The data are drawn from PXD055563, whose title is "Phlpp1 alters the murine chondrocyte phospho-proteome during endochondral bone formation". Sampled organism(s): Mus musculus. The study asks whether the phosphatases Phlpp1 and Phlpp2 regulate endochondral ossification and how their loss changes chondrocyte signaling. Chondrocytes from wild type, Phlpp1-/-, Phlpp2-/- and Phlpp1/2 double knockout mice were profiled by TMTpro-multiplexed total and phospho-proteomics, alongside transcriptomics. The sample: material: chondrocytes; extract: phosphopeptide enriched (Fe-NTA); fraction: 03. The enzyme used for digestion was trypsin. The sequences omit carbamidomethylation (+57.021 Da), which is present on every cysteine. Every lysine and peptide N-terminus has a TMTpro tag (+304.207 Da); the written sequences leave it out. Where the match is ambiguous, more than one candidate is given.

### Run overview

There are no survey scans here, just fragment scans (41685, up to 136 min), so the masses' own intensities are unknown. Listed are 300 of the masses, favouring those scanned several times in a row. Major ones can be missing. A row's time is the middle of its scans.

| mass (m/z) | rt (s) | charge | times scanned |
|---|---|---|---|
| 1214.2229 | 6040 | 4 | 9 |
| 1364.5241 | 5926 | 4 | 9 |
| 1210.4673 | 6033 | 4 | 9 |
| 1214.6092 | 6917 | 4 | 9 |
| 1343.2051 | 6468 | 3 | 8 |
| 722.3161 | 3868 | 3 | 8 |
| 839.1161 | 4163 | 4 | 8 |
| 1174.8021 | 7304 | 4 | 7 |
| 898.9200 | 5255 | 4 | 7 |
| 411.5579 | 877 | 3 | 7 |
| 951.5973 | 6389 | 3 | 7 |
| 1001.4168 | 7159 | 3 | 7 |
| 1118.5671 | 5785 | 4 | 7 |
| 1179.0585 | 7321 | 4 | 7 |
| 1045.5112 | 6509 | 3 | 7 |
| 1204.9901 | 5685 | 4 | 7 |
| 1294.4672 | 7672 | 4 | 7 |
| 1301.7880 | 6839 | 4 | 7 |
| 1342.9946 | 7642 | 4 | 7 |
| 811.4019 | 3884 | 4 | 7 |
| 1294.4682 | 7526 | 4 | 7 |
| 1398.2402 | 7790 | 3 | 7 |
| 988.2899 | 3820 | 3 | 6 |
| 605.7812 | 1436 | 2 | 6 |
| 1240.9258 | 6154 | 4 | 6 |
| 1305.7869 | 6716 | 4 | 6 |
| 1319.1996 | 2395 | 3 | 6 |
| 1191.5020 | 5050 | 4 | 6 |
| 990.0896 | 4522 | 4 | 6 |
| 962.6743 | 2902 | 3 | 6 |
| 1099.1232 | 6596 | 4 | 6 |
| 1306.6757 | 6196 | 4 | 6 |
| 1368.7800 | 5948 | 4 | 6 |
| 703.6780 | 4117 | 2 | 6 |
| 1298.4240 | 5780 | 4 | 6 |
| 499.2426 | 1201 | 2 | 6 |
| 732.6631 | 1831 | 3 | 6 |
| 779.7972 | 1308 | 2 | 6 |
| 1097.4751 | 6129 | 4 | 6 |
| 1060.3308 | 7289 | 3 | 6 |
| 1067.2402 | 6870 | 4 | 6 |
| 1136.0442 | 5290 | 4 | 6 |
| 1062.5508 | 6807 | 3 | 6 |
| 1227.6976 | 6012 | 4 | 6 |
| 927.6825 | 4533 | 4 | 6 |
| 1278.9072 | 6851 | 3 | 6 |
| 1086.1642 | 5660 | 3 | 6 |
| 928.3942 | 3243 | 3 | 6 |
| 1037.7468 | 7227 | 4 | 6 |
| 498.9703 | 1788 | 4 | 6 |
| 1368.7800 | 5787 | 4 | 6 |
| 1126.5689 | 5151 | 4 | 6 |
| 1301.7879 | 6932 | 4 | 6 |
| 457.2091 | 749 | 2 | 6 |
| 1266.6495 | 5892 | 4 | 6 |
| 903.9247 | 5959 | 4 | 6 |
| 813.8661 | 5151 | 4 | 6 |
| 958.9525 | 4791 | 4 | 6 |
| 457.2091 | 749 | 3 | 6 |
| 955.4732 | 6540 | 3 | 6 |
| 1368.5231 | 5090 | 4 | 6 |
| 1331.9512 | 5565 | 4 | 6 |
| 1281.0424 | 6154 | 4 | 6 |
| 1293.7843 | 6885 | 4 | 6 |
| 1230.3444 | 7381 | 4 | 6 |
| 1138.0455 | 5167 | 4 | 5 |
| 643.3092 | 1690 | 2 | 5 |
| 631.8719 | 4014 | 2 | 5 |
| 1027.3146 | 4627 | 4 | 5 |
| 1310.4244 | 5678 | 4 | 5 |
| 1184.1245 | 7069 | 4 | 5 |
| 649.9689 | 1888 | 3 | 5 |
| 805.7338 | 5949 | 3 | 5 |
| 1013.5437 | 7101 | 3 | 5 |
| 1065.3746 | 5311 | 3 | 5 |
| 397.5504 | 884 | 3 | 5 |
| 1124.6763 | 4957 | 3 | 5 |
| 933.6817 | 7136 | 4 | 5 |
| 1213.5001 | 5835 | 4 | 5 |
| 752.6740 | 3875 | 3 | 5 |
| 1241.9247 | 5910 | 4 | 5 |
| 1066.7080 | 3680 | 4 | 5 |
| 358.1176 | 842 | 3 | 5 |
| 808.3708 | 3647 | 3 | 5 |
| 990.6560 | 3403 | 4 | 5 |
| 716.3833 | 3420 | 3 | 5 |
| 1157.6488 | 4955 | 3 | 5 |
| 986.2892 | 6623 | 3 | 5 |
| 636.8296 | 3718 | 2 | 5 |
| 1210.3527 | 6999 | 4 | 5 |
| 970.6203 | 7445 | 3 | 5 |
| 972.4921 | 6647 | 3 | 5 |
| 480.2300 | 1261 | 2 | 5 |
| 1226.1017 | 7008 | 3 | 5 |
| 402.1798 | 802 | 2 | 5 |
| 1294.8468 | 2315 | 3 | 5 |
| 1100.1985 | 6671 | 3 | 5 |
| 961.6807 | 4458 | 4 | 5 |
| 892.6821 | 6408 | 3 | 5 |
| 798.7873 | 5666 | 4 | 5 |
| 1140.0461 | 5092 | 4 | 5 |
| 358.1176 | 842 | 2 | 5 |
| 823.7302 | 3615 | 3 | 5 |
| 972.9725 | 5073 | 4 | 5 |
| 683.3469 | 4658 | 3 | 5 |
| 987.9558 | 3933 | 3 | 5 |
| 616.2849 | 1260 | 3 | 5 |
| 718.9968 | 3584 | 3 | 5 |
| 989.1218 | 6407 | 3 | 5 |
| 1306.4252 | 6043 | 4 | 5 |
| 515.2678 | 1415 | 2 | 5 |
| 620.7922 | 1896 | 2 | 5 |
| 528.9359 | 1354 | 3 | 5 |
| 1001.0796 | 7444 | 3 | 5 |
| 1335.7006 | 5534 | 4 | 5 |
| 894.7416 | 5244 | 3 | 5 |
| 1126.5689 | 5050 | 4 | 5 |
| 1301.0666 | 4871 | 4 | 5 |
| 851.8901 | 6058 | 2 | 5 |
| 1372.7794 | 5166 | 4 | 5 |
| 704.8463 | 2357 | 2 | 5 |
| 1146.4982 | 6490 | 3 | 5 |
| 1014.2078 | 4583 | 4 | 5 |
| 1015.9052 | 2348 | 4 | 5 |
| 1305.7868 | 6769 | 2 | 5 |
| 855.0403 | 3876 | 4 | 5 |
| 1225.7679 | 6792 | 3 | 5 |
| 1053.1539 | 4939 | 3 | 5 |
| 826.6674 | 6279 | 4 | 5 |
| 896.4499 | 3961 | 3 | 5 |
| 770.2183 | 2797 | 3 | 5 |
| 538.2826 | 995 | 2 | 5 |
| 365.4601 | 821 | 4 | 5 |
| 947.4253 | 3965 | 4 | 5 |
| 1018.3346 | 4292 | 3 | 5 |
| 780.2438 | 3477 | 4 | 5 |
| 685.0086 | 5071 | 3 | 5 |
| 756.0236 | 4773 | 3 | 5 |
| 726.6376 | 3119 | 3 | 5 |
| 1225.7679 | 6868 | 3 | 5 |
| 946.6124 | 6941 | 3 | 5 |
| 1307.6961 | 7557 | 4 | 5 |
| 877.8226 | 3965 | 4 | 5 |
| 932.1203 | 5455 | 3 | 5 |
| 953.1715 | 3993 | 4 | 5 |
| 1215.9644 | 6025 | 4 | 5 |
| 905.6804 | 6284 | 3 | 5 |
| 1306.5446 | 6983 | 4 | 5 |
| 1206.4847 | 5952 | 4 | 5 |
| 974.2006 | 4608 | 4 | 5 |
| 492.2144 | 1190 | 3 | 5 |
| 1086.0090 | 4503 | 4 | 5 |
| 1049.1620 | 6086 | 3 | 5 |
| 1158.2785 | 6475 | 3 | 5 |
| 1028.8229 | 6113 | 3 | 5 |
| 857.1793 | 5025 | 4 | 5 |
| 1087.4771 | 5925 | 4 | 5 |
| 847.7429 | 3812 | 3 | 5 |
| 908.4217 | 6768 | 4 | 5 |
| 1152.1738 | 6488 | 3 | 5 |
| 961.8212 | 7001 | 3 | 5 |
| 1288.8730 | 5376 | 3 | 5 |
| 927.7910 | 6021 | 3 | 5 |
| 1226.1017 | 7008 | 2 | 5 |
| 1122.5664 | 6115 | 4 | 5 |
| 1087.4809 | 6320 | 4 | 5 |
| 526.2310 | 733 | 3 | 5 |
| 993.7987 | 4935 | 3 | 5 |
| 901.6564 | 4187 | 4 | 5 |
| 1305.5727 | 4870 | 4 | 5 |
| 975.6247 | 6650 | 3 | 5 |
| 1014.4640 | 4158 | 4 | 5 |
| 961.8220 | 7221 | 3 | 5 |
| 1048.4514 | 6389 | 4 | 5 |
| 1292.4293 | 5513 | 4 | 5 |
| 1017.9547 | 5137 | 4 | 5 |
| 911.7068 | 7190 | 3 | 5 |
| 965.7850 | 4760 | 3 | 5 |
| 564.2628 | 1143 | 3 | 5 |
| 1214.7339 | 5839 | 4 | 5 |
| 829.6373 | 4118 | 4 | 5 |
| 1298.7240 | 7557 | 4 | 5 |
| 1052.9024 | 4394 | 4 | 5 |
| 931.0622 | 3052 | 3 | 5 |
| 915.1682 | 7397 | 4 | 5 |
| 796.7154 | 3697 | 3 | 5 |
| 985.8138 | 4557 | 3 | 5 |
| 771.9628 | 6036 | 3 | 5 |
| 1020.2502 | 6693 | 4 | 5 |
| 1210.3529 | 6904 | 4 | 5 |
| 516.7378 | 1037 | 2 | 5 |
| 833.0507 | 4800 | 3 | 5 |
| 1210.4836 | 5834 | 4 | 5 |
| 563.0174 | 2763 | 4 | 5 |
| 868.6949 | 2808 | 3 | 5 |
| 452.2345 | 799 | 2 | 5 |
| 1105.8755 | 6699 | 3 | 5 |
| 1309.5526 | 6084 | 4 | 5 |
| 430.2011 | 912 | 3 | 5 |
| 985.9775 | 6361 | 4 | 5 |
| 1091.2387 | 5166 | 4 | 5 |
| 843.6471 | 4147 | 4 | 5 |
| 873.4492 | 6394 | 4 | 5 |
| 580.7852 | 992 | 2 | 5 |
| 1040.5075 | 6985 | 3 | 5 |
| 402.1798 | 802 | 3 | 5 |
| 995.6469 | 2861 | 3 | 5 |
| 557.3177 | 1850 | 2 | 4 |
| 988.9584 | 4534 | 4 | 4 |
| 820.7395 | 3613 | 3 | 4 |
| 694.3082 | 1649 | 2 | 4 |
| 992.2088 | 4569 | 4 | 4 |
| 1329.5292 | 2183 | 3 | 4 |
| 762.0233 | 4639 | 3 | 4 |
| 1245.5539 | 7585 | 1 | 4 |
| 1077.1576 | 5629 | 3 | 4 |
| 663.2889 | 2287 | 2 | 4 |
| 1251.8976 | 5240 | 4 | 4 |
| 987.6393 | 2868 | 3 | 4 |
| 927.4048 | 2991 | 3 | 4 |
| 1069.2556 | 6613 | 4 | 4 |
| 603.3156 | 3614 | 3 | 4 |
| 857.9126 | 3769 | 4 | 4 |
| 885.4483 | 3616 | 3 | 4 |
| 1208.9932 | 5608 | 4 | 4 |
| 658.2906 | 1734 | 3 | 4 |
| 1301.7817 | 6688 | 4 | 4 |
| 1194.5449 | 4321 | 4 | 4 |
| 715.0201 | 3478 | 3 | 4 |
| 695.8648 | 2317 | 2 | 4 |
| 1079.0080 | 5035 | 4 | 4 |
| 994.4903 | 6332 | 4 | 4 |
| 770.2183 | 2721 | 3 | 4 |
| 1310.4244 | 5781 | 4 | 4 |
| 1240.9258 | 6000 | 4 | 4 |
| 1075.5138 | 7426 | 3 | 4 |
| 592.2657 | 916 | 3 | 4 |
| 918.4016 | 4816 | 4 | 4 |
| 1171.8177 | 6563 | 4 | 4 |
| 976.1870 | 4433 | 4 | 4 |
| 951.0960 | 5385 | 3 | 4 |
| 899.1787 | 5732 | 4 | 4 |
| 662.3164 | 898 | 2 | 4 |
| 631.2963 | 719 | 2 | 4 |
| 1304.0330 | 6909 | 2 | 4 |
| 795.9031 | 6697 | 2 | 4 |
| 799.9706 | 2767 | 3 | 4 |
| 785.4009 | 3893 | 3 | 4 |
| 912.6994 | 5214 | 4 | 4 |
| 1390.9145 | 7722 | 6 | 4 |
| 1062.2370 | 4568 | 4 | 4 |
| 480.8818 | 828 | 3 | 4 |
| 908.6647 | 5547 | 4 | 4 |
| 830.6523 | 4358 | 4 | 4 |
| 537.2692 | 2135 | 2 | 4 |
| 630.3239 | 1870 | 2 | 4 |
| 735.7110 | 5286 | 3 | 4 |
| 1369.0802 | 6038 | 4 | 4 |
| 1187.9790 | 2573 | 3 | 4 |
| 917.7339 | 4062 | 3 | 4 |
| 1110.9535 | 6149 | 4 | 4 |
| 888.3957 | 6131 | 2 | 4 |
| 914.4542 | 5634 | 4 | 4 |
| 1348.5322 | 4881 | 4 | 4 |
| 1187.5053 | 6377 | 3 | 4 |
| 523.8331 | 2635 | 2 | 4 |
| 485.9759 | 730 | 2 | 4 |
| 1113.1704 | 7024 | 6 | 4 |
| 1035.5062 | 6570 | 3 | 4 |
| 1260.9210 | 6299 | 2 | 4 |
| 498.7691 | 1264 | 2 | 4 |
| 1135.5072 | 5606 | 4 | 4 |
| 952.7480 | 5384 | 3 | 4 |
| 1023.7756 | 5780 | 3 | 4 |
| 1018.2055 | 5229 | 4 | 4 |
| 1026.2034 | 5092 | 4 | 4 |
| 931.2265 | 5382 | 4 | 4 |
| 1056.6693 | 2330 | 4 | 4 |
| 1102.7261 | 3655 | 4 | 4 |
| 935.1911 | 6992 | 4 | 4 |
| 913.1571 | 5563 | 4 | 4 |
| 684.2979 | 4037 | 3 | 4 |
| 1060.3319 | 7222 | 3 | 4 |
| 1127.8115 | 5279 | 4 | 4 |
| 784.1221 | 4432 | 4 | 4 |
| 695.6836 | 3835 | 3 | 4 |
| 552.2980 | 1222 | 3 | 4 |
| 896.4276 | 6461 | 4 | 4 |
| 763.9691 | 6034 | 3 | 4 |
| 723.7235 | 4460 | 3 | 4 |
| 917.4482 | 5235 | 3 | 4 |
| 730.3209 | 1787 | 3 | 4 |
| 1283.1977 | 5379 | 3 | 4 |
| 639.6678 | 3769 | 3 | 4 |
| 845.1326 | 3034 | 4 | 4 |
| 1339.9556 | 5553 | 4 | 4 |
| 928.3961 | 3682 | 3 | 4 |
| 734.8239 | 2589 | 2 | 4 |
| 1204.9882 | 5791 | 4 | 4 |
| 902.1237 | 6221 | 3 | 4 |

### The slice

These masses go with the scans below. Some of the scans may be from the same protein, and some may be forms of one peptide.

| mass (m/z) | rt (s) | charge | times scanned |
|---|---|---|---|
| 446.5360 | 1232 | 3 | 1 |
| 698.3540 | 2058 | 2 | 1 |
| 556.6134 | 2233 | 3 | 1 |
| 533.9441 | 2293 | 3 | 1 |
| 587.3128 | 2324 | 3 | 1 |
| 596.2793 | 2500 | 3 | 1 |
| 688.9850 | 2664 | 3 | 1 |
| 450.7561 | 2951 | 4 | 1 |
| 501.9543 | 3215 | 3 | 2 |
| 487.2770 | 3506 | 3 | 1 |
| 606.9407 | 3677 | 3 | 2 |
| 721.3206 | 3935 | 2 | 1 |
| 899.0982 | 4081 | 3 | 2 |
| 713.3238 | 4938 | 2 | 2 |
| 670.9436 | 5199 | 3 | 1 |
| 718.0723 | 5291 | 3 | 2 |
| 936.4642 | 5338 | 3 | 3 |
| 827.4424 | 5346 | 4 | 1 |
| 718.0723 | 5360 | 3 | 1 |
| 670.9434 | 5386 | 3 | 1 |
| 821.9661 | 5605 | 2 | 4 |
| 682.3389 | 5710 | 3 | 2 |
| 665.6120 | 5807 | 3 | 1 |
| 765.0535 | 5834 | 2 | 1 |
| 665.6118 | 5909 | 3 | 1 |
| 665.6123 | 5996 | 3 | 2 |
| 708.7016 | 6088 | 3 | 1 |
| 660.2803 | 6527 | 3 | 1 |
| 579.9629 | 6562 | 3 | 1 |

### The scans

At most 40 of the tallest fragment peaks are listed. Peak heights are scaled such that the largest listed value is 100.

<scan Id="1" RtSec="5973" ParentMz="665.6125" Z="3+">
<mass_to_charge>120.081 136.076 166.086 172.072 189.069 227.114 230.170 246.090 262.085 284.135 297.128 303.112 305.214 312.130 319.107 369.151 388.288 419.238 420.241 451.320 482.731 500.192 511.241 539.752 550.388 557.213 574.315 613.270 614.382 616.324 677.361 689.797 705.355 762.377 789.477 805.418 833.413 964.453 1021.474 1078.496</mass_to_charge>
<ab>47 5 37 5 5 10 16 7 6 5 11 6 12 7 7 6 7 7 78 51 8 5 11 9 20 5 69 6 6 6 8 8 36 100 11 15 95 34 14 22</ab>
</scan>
Shortlist:
1. DPGMGAMGGM[Oxidation]GGGMGGGMF [80%]
2. DPGMGAMGGMGGGM[Oxidation]GGGMF [15%]
Same sequence; the site is what is uncertain.
Annotated peaks under the best match: y1 = 166.09, y2 = 297.13, b1 = 420.24, b3 = 574.32, b4 = 705.36, b5 = 762.38, b6 = 833.41, b7 = 964.45, b8 = 1021.47, b9 = 1078.50, a4 = 677.36, a6 = 805.42, internal GGG = 172.07, internal GM = 189.07, internal GMG = 246.09, internal GGM[Oxidation] = 262.09, internal GGGM = 303.11, internal GGM[Oxidation]G = 319.11, imm(F) = 120.08, cleaved tag = 305.21

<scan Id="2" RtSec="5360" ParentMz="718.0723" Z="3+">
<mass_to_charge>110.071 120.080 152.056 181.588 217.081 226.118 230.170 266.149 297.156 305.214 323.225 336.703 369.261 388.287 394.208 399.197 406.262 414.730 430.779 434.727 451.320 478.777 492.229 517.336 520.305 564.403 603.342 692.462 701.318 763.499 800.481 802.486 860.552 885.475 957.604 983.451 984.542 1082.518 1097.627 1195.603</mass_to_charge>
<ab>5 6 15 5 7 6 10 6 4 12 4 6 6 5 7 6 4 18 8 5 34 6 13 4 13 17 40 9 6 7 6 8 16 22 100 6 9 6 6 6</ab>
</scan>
Shortlist:
1. TNT[Phospho]PQGVLPPAQLK [99%]
Annotated peaks: y1 = 451.32, y2 = 564.40, y3 = 692.46, y4 = 763.50, y5 = 860.55, y5^2 = 430.78, y6 = 957.60, b1 = 406.26, b2 = 520.31, b3 = 701.32, b6 = 983.45, b7 = 1082.52, b8 = 1195.60, b3-H3PO4 = 603.34, b6-H3PO4 = 885.48, b7-H3PO4 = 984.54, b8-H3PO4 = 1097.63, internal PQ = 226.12, internal PPA = 266.15, internal PAQ = 297.16, internal PPAQ = 394.21, cleaved tag = 305.21

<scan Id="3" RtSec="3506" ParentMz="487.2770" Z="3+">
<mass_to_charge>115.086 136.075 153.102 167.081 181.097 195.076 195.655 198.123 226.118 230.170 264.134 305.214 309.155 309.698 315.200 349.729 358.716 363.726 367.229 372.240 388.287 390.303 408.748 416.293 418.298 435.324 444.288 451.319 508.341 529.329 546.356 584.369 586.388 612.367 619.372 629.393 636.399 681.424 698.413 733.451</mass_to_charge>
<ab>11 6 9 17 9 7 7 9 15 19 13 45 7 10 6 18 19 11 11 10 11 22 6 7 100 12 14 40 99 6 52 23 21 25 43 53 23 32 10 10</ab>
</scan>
Shortlist:
1. LQT[Phospho]PQGK [99%]
Annotated peaks: y1 = 451.32, y2 = 508.34, y3 = 636.40, y4 = 733.45, y4^2 = 367.23, b1 = 418.30, b2 = 546.36, y3-NH3 = 619.37, y4-NH3^2 = 358.72, y5-H3PO4^2 = 408.75, b2-NH3 = 529.33, b3-H3PO4 = 629.39, a1 = 390.30, internal PQ-CO = 198.12, internal PQ = 226.12, cleaved tag = 305.21

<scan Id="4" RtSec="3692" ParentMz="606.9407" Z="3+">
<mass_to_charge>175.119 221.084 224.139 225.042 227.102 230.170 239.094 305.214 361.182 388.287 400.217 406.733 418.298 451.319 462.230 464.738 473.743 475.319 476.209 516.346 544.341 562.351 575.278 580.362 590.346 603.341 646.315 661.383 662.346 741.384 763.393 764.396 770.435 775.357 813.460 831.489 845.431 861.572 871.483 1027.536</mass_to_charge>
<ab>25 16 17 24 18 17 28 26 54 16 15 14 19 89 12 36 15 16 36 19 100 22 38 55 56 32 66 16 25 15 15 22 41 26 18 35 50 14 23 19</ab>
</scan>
Shortlist:
1. LGDAS[Phospho]DTEAVDGER [80%]
2. LGDASDT[Phospho]EAVDGER [15%]
Same sequence; the site is what is uncertain.
Annotated peaks under the best match: y1 = 175.12, y3 = 361.18, y4 = 476.21, y5 = 575.28, y6 = 646.32, y7 = 775.36, b1 = 418.30, b2 = 475.32, b3 = 590.35, b4 = 661.38, b6-H3PO4 = 845.43, a3 = 562.35, cleaved tag = 305.21

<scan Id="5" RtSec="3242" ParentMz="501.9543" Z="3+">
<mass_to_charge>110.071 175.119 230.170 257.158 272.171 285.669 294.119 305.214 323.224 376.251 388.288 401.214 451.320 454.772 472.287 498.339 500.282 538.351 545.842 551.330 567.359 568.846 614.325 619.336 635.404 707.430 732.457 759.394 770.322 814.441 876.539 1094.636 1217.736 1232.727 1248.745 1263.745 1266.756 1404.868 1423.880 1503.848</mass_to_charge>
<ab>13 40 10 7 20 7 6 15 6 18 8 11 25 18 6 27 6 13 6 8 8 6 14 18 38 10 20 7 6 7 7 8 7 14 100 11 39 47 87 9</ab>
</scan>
Shortlist:
1. AHGLRS[Phospho]PLLR [99%]
Annotated peaks: y1 = 175.12, y4 = 498.34, b1 = 376.25, b2^2 = 257.16, b3^2 = 285.67, y5-H3PO4 = 567.36, b6-H3PO4^2 = 454.77, p = 1503.85, imm(H) = 110.07, cleaved tag = 305.21

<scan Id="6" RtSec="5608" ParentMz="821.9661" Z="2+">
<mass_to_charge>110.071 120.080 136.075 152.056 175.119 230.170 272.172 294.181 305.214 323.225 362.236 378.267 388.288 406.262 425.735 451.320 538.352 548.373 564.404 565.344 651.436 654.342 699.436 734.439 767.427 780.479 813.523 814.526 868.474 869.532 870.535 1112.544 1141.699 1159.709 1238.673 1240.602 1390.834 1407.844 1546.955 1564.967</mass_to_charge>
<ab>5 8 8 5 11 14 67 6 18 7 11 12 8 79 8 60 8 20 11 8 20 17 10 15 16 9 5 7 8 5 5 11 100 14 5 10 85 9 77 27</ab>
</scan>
Shortlist:
1. TPPVLPAPLT[Phospho]PR [90%]
Annotated peaks: y1 = 175.12, y2 = 272.17, b1 = 406.26, b4 = 699.44, y5-H3PO4 = 565.34, a1 = 378.27, internal PPV = 294.18, cleaved tag = 305.21

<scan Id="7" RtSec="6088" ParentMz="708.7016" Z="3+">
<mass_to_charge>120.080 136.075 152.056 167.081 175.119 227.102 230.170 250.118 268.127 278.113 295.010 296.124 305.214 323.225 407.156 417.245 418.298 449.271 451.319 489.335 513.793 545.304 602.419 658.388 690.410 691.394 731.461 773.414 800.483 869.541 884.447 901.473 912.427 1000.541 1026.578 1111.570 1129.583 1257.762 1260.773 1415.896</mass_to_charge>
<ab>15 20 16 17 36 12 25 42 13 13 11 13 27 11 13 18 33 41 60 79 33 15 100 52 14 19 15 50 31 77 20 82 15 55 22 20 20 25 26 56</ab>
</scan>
Shortlist:
1. LALES[Phospho]PEVQDLQLER [99%]
Annotated peaks: y1 = 175.12, y3 = 417.25, y4 = 545.30, y5 = 658.39, y6 = 773.41, y7 = 901.47, y8 = 1000.54, y9 = 1129.58, b1 = 418.30, b2 = 489.34, b3 = 602.42, b4 = 731.46, y7-NH3 = 884.45, y9-H2O = 1111.57, b5-H3PO4 = 800.48, b7-H3PO4 = 1026.58, internal PE = 227.10, cleaved tag = 305.21

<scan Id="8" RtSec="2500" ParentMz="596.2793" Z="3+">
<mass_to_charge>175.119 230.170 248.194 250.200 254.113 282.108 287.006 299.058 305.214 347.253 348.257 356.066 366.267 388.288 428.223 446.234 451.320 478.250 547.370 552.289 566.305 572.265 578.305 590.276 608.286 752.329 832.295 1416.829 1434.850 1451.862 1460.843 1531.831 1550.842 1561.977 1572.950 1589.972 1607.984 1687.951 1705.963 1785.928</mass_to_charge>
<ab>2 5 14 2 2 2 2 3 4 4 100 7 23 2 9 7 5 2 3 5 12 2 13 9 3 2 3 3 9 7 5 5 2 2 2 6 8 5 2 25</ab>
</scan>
Shortlist: no confident match

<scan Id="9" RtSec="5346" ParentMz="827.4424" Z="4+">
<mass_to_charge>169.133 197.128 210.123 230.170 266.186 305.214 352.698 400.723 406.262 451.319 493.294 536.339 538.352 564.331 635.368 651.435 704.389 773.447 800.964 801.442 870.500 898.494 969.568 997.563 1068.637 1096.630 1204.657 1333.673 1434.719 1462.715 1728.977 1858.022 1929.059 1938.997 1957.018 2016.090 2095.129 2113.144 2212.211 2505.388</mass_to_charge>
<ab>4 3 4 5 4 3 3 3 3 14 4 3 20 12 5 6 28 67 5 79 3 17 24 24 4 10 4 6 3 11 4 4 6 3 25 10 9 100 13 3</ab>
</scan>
Shortlist:
1. TSAAS[Phospho]PPVVPSAEQPRPIVEEELSK [99%]
Annotated peaks: y1 = 451.32, y2 = 538.35, y3 = 651.44, y11^2 = 800.96, y12 = 1728.98, y13 = 1858.02, y14 = 1929.06, y15 = 2016.09, y16 = 2113.14, y17 = 2212.21, y20 = 2505.39, b1 = 406.26, b2 = 493.29, b3 = 564.33, b4 = 635.37, y16-H2O = 2095.13, b5-H3PO4 = 704.39, b6-H3PO4 = 801.44, b7-H3PO4 = 898.49, b8-H3PO4 = 997.56, b9-H3PO4 = 1096.63, a3 = 536.34, internal PV-CO = 169.13, internal PV = 197.13, cleaved tag = 305.21

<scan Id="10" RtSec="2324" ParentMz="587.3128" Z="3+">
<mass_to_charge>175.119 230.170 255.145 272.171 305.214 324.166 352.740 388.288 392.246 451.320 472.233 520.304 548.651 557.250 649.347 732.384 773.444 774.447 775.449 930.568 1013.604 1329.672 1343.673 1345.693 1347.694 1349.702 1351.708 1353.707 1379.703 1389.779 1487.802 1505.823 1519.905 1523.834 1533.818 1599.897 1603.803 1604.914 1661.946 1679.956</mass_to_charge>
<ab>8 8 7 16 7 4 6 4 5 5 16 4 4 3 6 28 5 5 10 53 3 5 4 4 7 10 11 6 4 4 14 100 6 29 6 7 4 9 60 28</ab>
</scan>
Shortlist:
1. SQET[Phospho]PEKPR [99%]
Annotated peaks: y1 = 175.12, y2 = 272.17, y3^2 = 352.74, y5 = 930.57, b1 = 392.25, b2 = 520.30, b3 = 649.35, y2-NH3 = 255.15, y6-H3PO4 = 1013.60, b4-H3PO4 = 732.38, cleaved tag = 305.21

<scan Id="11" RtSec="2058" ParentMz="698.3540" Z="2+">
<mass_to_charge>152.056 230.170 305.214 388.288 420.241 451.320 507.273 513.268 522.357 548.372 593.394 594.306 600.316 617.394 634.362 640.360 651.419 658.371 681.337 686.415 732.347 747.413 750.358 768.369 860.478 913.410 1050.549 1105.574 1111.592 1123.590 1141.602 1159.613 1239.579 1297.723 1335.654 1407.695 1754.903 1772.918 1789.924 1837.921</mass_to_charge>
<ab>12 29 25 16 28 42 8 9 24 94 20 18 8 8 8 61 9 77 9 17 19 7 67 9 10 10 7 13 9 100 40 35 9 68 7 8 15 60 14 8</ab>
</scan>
Shortlist:
1. DSSSS[Phospho]PK [99%]
Annotated peaks: y1 = 451.32, y2 = 548.37, b1 = 420.24, b2 = 507.27, b3 = 594.31, b4 = 681.34, y3-H3PO4 = 617.39, b5-H3PO4 = 750.36, cleaved tag = 305.21

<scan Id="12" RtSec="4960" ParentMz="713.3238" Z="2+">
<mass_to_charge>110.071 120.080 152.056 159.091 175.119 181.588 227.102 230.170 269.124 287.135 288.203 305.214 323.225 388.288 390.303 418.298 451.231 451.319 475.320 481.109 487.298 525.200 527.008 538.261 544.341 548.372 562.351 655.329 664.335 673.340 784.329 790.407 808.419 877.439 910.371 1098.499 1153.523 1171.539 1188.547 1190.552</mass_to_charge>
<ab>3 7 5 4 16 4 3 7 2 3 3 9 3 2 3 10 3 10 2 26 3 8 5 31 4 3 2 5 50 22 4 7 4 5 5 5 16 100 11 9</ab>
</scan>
Shortlist:
1. LGS[Phospho]MDSFER [99%]
Annotated peaks: y1 = 175.12, y3 = 451.23, y4 = 538.26, y6 = 784.33, b1 = 418.30, b2 = 475.32, y2-NH3 = 287.14, y8-H3PO4 = 910.37, b3-H3PO4 = 544.34, b5-H3PO4 = 790.41, b6-H3PO4 = 877.44, a1 = 390.30, p-H3PO4^2 = 664.34, imm(F) = 120.08, cleaved tag = 305.21

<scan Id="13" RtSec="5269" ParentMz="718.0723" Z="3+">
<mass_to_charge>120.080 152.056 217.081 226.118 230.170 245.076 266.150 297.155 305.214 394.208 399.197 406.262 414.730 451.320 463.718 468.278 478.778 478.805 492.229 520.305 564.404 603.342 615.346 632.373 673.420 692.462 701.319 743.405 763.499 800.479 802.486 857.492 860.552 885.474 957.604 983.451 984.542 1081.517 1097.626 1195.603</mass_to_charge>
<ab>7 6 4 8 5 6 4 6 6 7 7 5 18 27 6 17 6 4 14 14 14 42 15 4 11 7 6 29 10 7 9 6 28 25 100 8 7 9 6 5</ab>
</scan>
The same precursor as scan 2, but 2 min earlier. The peaks in common include that scan's b6, b8, y1, y2, y3, y4, y5 and y6.
Shortlist:
1. TNT[Phospho]PQGVLPPAQLK [99%]
Annotated peaks: y1 = 451.32, y2 = 564.40, y3 = 692.46, y4 = 763.50, y5 = 860.55, y6 = 957.60, b1 = 406.26, b2 = 520.31, b3 = 701.32, b6 = 983.45, b8 = 1195.60, b3-H3PO4 = 603.34, b6-H3PO4 = 885.47, b7-H3PO4 = 984.54, b8-H3PO4 = 1097.63, internal PQ = 226.12, internal PPA = 266.15, internal PAQ = 297.16, internal PPAQ = 394.21, cleaved tag = 305.21

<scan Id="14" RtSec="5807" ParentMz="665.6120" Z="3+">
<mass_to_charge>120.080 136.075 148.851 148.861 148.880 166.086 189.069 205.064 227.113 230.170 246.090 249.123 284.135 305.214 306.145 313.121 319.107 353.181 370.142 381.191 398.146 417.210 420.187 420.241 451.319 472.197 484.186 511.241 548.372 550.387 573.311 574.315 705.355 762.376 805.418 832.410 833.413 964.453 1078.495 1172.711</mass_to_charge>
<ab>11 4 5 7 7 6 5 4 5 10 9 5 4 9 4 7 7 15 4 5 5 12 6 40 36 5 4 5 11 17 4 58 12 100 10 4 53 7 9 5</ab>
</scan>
Shortlist:
1. DPGMGAMGGMGGGMGGGM[Oxidation]F [98%]
Annotated peaks: y1 = 166.09, y2 = 313.12, y3 = 370.14, y5 = 484.19, b1 = 420.24, b3 = 574.32, b4 = 705.36, b5 = 762.38, b6 = 833.41, b7 = 964.45, b9 = 1078.50, y2-CH4SO = 249.12, y3-CH4SO = 306.15, y5-CH4SO = 420.19, a6 = 805.42, internal GM = 189.07, internal GM[Oxidation] = 205.06, internal GMG = 246.09, internal GGGM[Oxidation] = 319.11, imm(F) = 120.08, cleaved tag = 305.21

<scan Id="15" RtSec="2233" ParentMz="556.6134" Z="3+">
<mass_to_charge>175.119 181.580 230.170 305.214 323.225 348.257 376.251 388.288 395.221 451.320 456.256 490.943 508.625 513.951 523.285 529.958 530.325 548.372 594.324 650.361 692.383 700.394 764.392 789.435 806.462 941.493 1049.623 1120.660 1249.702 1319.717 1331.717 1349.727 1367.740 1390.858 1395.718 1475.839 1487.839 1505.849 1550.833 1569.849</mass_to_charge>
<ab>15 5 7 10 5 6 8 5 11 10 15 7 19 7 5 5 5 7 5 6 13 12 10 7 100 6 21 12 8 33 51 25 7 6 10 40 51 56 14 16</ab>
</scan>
Shortlist:
1. AM[Oxidation]AST[Phospho]PPRPPSR [60%]
2. AM[Oxidation]AS[Phospho]TPPRPPSR [35%]
Same sequence; the site is what is uncertain.
Annotated peaks under the best match: y1 = 175.12, y4 = 456.26, y7 = 806.46, b1 = 376.25, b2 = 523.29, b3 = 594.32, y6-NH3 = 692.38, y7-NH3 = 789.44, y7-NH3^2 = 395.22, b3-CH4SO = 530.33, b5-H3PO4 = 764.39, a1 = 348.26, cleaved tag = 305.21

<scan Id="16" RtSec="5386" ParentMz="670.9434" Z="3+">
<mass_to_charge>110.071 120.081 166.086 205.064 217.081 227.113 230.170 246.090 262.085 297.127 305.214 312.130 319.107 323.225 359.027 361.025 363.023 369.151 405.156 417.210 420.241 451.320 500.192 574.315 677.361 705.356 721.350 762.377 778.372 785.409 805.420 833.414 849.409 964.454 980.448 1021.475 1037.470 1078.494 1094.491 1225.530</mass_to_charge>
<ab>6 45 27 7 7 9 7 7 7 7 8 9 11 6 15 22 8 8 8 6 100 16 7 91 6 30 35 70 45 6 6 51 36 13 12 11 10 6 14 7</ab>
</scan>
Shortlist:
1. DPGMGAMGGM[Oxidation]GGGM[Oxidation]GGGMF [40%]
2. DPGMGAM[Oxidation]GGMGGGM[Oxidation]GGGMF [40%]
3. DPGMGAM[Oxidation]GGM[Oxidation]GGGMGGGMF [5%]
Same sequence; the site is what is uncertain.
Annotated peaks under the best match: y1 = 166.09, y2 = 297.13, b1 = 420.24, b3 = 574.32, b4 = 705.36, b5 = 762.38, b6 = 833.41, b7 = 964.45, b8 = 1021.48, b9 = 1078.49, b10 = 1225.53, a4 = 677.36, a6 = 805.42, internal GM[Oxidation] = 205.06, internal GMG = 246.09, internal GGM[Oxidation] = 262.09, internal GGM[Oxidation]G = 319.11, imm(F) = 120.08, cleaved tag = 305.21

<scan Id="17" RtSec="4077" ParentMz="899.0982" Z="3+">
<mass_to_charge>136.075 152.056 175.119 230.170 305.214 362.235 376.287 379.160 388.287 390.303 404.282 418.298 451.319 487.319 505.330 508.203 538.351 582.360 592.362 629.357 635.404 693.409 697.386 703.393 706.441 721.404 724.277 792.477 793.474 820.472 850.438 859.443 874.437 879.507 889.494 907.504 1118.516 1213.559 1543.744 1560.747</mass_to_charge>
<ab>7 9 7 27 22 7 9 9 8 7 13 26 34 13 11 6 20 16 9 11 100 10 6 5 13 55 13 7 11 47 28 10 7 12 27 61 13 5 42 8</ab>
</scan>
Shortlist:
1. ISSEVSPPS[Phospho]DETDSSSAPSK [25%]
2. ISSEVSPPSDETDS[Phospho]SSAPSK [25%]
3. ISSEVSPPSDETDSS[Phospho]SAPSK [20%]
4. ISSEVSPPSDET[Phospho]DSSSAPSK [20%]
Same sequence; the site is what is uncertain.
Annotated peaks under the best match: y1 = 451.32, y2 = 538.35, y3 = 635.40, y4 = 706.44, y5 = 793.47, b1 = 418.30, b2 = 505.33, b3 = 592.36, b4 = 721.40, b5 = 820.47, b6 = 907.50, b2-H2O = 487.32, b4-H2O = 703.39, b6-H2O = 889.49, a1 = 390.30, a4 = 693.41, a5 = 792.48, a6 = 879.51, cleaved tag = 305.21

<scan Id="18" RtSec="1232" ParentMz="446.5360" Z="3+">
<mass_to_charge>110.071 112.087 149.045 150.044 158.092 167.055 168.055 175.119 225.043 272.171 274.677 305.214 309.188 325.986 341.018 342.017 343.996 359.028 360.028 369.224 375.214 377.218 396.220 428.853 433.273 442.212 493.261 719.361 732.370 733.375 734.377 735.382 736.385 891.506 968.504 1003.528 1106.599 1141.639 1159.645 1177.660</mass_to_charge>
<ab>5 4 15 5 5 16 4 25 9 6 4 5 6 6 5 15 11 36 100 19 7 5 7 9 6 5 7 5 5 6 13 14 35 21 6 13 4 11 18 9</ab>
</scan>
Shortlist:
1. SRS[Phospho]SS[Phospho]PPR [50%]
2. SRS[Phospho]S[Phospho]SPPR [15%]
3. SRSS[Phospho]S[Phospho]PPR [10%]
4. S[Phospho]RSSS[Phospho]PPR [5%]
Same sequence; the site is what is uncertain.
Annotated peaks under the best match: y1 = 175.12, y2 = 272.17, y3 = 369.22, b2^2 = 274.68, y1-NH3 = 158.09, b3-H3PO4^2 = 309.19, imm(R-NH3) = 112.09, cleaved tag = 305.21

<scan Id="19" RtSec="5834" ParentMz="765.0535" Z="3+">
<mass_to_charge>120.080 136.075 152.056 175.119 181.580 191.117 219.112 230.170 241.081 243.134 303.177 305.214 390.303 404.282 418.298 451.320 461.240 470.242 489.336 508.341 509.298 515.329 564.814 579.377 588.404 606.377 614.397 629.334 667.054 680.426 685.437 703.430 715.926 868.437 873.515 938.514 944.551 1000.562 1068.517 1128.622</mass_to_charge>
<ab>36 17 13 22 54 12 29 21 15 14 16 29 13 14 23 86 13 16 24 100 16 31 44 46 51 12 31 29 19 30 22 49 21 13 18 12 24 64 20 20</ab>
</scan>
Shortlist:
1. IAVDLS[Phospho]DQEEETAGK [99%]
Annotated peaks: y1 = 451.32, y2 = 508.34, y3 = 579.38, y4 = 680.43, y6 = 938.51, b1 = 418.30, b2 = 489.34, b3 = 588.40, b4 = 703.43, b7-H3PO4 = 1000.56, b8-H3PO4 = 1128.62, a1 = 390.30, cleaved tag = 305.21

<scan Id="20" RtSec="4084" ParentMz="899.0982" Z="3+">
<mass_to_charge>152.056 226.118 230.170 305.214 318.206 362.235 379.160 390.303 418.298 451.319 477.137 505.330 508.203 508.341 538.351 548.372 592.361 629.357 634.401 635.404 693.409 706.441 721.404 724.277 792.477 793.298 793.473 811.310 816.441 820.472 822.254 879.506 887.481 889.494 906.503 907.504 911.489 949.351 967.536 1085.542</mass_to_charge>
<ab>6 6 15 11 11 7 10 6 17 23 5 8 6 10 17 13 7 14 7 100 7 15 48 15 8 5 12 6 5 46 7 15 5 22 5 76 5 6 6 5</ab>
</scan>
Shortlist:
1. ISSEVSPPS[Phospho]DETDSSSAPSK [60%]
2. ISSEVSPPSDET[Phospho]DSSSAPSK [30%]
Same sequence; the site is what is uncertain.
Annotated peaks under the best match: y1 = 451.32, y2 = 538.35, y3 = 635.40, y3^2 = 318.21, y4 = 706.44, y5 = 793.47, y7 = 967.54, b1 = 418.30, b2 = 505.33, b3 = 592.36, b4 = 721.40, b5 = 820.47, b6 = 907.50, b6-H2O = 889.49, a1 = 390.30, a4 = 693.41, a5 = 792.48, a6 = 879.51, internal PPS[Phospho]D = 477.14, cleaved tag = 305.21

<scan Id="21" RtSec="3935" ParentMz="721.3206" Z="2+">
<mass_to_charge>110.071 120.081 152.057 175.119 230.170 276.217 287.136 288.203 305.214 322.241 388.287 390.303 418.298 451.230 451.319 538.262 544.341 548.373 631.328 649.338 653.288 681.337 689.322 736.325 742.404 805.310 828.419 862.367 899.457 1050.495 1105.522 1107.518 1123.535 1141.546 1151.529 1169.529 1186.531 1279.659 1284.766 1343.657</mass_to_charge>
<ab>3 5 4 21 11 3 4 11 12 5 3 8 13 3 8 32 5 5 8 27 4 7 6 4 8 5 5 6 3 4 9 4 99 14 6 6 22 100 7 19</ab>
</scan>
Against scan 12, this peptide measures about 15.99 Da heavier. Shared peaks include that scan's b1, y1, y3 and y4.
Shortlist:
1. LGS[Phospho]M[Oxidation]DSFER [99%]
Annotated peaks: y1 = 175.12, y3 = 451.23, y4 = 538.26, y5 = 653.29, b1 = 418.30, y2-NH3 = 287.14, y6-CH4SO = 736.33, b3-H3PO4 = 544.34, a1 = 390.30, p-CH4SO^2 = 689.32, imm(F) = 120.08, cleaved tag = 305.21

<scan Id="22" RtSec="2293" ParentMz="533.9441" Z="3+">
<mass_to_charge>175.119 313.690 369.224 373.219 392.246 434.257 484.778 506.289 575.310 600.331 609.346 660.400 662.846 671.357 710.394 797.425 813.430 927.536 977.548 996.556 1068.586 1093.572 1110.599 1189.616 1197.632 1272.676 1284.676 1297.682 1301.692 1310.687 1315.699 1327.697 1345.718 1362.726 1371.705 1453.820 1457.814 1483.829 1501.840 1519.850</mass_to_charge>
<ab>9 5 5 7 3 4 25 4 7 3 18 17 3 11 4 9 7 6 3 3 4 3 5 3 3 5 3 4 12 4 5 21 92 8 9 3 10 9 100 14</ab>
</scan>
Shortlist:
1. SNS[Phospho]LSTPRPTR [99%]
Annotated peaks: y1 = 175.12, y3 = 373.22, y5^2 = 313.69, y8 = 927.54, b1 = 392.25, b2 = 506.29, y5-NH3 = 609.35, y6-NH3 = 710.39, y7-NH3 = 797.43, y9-H3PO4 = 996.56, y10-H3PO4 = 1110.60, b3-H3PO4 = 575.31

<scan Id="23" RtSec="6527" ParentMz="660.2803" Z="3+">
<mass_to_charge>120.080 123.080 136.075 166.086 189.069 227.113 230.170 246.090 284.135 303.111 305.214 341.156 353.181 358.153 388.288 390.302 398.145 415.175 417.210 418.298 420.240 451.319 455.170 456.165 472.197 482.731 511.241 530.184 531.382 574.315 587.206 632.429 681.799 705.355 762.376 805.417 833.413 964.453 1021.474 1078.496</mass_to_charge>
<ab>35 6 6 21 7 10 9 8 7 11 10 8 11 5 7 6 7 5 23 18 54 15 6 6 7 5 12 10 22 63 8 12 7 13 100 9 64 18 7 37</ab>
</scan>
Compared with scan 14, the neutral mass is about 16.00 Da lighter. The peaks in common include scan 14's b1, b3, b4, b5, b6, b7, b9 and y1.
Shortlist:
1. DPGMGAMGGMGGGMGGGMF [99%]
Annotated peaks: y1 = 166.09, b1 = 420.24, b3 = 574.32, b4 = 705.36, b5 = 762.38, b6 = 833.41, b7 = 964.45, b8 = 1021.47, b9 = 1078.50, a6 = 805.42, internal GM = 189.07, internal GMG = 246.09, internal GGMG = 303.11, imm(F) = 120.08, cleaved tag = 305.21

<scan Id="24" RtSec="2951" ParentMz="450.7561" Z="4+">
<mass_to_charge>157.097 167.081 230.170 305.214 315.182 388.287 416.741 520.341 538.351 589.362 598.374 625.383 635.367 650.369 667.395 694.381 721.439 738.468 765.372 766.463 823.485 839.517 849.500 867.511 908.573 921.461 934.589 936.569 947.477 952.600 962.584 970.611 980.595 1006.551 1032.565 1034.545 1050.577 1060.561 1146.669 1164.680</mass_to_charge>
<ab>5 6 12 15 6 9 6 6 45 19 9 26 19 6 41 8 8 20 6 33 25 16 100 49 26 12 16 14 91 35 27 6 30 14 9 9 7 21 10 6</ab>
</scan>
Shortlist:
1. RHS[Phospho]VTLPSSK [99%]
Annotated peaks: y2 = 538.35, y3 = 625.38, y6 = 936.57, b2 = 598.37, b3 = 765.37, y2-H2O = 520.34, b3-H3PO4 = 667.40, b4-H3PO4 = 766.46, b5-H3PO4 = 867.51, b5-H2O = 947.48, b6-H3PO4 = 980.60, b6-H2O = 1060.56, b8-H3PO4 = 1164.68, cleaved tag = 305.21

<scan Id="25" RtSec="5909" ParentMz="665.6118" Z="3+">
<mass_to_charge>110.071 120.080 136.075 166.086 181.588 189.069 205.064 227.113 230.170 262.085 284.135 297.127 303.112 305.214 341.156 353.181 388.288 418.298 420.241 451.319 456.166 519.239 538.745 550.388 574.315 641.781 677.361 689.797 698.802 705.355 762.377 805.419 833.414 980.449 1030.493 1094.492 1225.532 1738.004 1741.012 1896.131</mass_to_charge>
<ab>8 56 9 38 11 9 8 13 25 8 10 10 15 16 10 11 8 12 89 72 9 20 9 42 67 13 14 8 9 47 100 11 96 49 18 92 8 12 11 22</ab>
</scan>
Same precursor as scan 14, but 2 min later. A modification may sit on another residue here, which would move the fragments between the two sites. Recurring here: that scan's b1, b3, b4, b5, b6 and y1.
Shortlist:
1. DPGMGAM[Oxidation]GGMGGGMGGGMF [99%]
Annotated peaks: y1 = 166.09, y2 = 297.13, b1 = 420.24, b3 = 574.32, b4 = 705.36, b5 = 762.38, b6 = 833.41, b7 = 980.45, b9 = 1094.49, b10 = 1225.53, b9-CH4SO = 1030.49, a4 = 677.36, a6 = 805.42, internal GM = 189.07, internal M[Oxidation]G = 205.06, internal M[Oxidation]GG = 262.09, internal GGMG = 303.11, imm(F) = 120.08, cleaved tag = 305.21

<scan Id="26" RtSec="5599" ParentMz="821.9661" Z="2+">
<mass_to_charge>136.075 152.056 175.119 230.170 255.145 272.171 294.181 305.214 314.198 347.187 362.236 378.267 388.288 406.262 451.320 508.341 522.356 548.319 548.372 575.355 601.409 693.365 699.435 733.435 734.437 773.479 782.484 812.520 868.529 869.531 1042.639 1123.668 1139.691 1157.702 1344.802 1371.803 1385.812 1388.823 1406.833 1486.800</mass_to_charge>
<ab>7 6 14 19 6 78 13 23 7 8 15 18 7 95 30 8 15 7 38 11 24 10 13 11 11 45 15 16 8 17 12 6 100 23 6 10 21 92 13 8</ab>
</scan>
The same precursor as scan 6 and at about the same time. Shared peaks include scan 6's b1, b4, y1 and y2.
Shortlist:
1. TPPVLPAPLT[Phospho]PR [99%]
Annotated peaks: y1 = 175.12, y2 = 272.17, b1 = 406.26, b4 = 699.44, b5 = 812.52, y2-NH3 = 255.15, y7-H3PO4 = 733.44, y10-H3PO4 = 1042.64, y11-H3PO4 = 1139.69, a1 = 378.27, internal PPV = 294.18, internal PPVLPA = 575.36, cleaved tag = 305.21

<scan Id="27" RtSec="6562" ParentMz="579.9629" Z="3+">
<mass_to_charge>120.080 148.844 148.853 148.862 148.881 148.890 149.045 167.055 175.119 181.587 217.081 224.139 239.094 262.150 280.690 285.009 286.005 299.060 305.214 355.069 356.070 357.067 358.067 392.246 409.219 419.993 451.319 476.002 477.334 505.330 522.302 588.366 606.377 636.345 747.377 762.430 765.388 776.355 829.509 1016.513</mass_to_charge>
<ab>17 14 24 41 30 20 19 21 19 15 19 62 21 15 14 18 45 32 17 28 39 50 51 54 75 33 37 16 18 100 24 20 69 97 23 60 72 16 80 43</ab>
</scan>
Shortlist:
1. SLTSS[Phospho]LENIFSR [50%]
2. SLTS[Phospho]SLENIFSR [45%]
Same sequence; the site is what is uncertain.
Annotated peaks under the best match: y1 = 175.12, y2 = 262.15, y3 = 409.22, y4 = 522.30, y5 = 636.35, y6 = 765.39, b1 = 392.25, b2 = 505.33, b3 = 606.38, y6-H2O = 747.38, b3-H2O = 588.37, b5-H3PO4 = 762.43, a2 = 477.33, imm(F) = 120.08, cleaved tag = 305.21

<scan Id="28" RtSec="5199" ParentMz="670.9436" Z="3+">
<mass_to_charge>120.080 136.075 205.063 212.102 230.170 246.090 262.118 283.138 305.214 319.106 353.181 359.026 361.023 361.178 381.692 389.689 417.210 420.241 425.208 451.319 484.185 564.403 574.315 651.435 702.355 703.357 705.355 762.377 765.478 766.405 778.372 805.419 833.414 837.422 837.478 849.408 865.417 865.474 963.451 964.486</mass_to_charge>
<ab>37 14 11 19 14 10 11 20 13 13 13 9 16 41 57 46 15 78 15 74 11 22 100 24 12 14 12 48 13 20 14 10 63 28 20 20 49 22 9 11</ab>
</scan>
Shortlist:
1. DPGMGAM[Oxidation]GGMGGGMGGGM[Oxidation]F [35%]
2. DPGMGAMGGM[Oxidation]GGGMGGGM[Oxidation]F [20%]
3. DPGMGAMGGMGGGM[Oxidation]GGGM[Oxidation]F [20%]
Same sequence; the site is what is uncertain.
Annotated peaks under the best match: y5 = 484.19, b1 = 420.24, b3 = 574.32, b4 = 705.36, b5 = 762.38, b6 = 833.41, a6 = 805.42, internal GMG = 246.09, internal GGGM[Oxidation] = 319.11, imm(F) = 120.08, cleaved tag = 305.21

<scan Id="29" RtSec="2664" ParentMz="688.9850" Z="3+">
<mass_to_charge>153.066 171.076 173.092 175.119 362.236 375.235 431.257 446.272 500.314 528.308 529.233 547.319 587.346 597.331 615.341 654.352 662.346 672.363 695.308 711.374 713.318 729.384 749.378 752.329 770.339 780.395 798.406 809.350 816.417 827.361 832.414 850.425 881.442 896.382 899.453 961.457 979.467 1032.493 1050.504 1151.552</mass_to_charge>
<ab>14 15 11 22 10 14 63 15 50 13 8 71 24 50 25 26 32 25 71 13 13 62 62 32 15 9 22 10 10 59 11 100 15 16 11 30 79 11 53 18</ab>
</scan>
Shortlist:
1. GS[Phospho]PSGGSTAETSDTASIR [99%]
Annotated peaks: y1 = 175.12, y3 = 375.24, y4 = 446.27, y5 = 547.32, y6 = 662.35, y7 = 749.38, y8 = 850.43, y9 = 979.47, y10 = 1050.50, y11 = 1151.55, b1 = 362.24, b2 = 529.23, b4 = 713.32, b5 = 770.34, b6 = 827.36, y8-H2O = 832.41, y9-H2O = 961.46, y10-H2O = 1032.49, b2-H3PO4 = 431.26, b3-H3PO4 = 528.31, b4-H3PO4 = 615.34, b4-H2O = 695.31, b5-H3PO4 = 672.36, b5-H2O = 752.33, b6-H3PO4 = 729.38, b6-H2O = 809.35, b7-H3PO4 = 816.42, b7-H2O = 896.38, internal TA = 173.09

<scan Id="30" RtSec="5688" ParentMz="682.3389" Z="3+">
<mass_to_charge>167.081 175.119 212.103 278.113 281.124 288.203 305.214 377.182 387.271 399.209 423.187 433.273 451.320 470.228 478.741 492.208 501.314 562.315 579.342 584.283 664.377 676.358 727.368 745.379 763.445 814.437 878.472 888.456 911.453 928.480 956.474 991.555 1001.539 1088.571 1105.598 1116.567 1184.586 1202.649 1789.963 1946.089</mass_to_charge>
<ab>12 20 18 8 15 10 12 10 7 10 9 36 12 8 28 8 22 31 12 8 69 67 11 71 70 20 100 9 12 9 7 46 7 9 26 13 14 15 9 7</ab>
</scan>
Shortlist:
1. QENS[Phospho]PNLDVYNVIR [99%]
Annotated peaks: y1 = 175.12, y2 = 288.20, y3 = 387.27, y4 = 501.31, y5 = 664.38, y6 = 763.45, y7 = 878.47, y8 = 991.56, y9 = 1105.60, y10 = 1202.65, b1 = 433.27, b2 = 562.32, b3 = 676.36, y9-NH3 = 1088.57, b4-H3PO4 = 745.38, b6-H3PO4 = 956.47, b8-H3PO4 = 1184.59, internal PN = 212.10, internal YN = 278.11, internal VYN = 377.18, internal DVYN = 492.21, cleaved tag = 305.21

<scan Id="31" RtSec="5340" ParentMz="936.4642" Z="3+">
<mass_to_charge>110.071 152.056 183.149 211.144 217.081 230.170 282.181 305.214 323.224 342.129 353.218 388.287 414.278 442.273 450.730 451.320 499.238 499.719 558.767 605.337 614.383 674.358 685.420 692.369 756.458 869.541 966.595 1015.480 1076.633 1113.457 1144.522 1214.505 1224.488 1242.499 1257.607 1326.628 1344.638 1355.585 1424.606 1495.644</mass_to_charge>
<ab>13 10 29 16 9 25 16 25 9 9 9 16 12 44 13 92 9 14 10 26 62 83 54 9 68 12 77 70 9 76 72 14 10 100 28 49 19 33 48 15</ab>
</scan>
Shortlist:
1. HYS[Phospho]PEDELSAEAQPIAAYK [99%]
Annotated peaks: y1 = 451.32, y2 = 614.38, y3 = 685.42, y4 = 756.46, y5 = 869.54, y6 = 966.60, b1 = 442.27, b2 = 605.34, b5^2 = 499.72, b6 = 1113.46, b7 = 1242.50, b8 = 1355.59, b3-H3PO4 = 674.36, b5-H3PO4^2 = 450.73, b6-H3PO4 = 1015.48, b7-H3PO4 = 1144.52, b7-H2O = 1224.49, b8-H3PO4 = 1257.61, b9-H3PO4 = 1344.64, b9-H2O = 1424.61, b10-H2O = 1495.64, a1 = 414.28, a7 = 1214.51, internal PI-CO = 183.15, internal PI = 211.14, internal PIA = 282.18, internal PED = 342.13, internal PIAA = 353.22, imm(H) = 110.07, cleaved tag = 305.21

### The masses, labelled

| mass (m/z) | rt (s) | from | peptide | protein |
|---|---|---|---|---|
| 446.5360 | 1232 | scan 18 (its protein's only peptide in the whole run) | SRS[Phospho]SS[Phospho]PPR (uncertain) | Cwc25, if the peptide is right (rests on one peptide) |
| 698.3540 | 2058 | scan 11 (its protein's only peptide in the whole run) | DSSSS[Phospho]PK | Megf10 (rests on one peptide) |
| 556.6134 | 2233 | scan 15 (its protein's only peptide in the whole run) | AM[Oxidation]AST[Phospho]PPRPPSR (site uncertain) | Birc6 (rests on one peptide) |
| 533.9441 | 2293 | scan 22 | SNS[Phospho]LSTPRPTR | Cep170b |
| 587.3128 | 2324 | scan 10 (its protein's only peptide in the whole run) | SQET[Phospho]PEKPR | Msl1 (rests on one peptide) |
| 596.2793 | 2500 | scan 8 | unassigned | - |
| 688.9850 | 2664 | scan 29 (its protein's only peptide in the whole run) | GS[Phospho]PSGGSTAETSDTASIR | Nhsl3 (rests on one peptide) |
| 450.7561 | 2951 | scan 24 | RHS[Phospho]VTLPSSK | Zfp36l1 |
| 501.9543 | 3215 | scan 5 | AHGLRS[Phospho]PLLR | Tbc1d4 |
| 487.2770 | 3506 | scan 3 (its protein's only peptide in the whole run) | LQT[Phospho]PQGK | Adam19 (rests on one peptide) |
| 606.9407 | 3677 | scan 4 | LGDAS[Phospho]DTEAVDGER (site uncertain) | Cep170b |
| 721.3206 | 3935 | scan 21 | LGS[Phospho]M[Oxidation]DSFER | Tbc1d4 |
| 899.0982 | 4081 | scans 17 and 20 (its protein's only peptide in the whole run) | ISSEVSPPS[Phospho]DETDSSSAPSK (site uncertain) | Eif4g2 (rests on one peptide) |
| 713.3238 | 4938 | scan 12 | LGS[Phospho]MDSFER | Tbc1d4 |
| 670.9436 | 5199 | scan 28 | DPGMGAM[Oxidation]GGMGGGMGGGM[Oxidation]F (only a guess) | Hspd1, if the peptide is right |
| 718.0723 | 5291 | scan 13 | TNT[Phospho]PQGVLPPAQLK | Cdk13 |
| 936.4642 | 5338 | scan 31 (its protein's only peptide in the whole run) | HYS[Phospho]PEDELSAEAQPIAAYK | Aak1 (rests on one peptide) |
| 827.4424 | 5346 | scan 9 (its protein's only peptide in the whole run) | TSAAS[Phospho]PPVVPSAEQPRPIVEEELSK | Ppp1r2 (rests on one peptide) |
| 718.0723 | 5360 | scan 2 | TNT[Phospho]PQGVLPPAQLK | Cdk13 |
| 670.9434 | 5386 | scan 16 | DPGMGAMGGM[Oxidation]GGGM[Oxidation]GGGMF (site uncertain) | Hspd1 |
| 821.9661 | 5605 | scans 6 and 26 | TPPVLPAPLT[Phospho]PR | Cep170b |
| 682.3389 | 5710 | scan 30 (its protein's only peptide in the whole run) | QENS[Phospho]PNLDVYNVIR | Layn (rests on one peptide) |
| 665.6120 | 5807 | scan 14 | DPGMGAMGGMGGGMGGGM[Oxidation]F | Hspd1 |
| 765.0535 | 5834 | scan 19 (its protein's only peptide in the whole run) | IAVDLS[Phospho]DQEEETAGK | Trmt1 (rests on one peptide) |
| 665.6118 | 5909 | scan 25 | DPGMGAM[Oxidation]GGMGGGMGGGMF | Hspd1 |
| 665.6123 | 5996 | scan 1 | DPGMGAMGGM[Oxidation]GGGMGGGMF (site uncertain) | Hspd1 |
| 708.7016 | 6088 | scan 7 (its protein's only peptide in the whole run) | LALES[Phospho]PEVQDLQLER | Vps37c (rests on one peptide) |
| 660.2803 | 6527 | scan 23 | DPGMGAMGGMGGGMGGGMF | Hspd1 |
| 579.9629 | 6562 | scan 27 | SLTSS[Phospho]LENIFSR (site uncertain) | Tbc1d4 |

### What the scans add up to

- Scans 4, 6, 22 and 26: 3 peptides of Centrosomal protein of 170 kDa protein B (Cep170b, Q80U49). These scans cover residues 520-531, 1099-1109 and 1118-1131 of its 1574 residues.
- Scans 5, 12, 21 and 27: 3 peptides of TBC1 domain family member 4 (Tbc1d4, Q8BYJ6). These scans cover residues 573-584, 593-601 and 668-677 of its 1307 residues.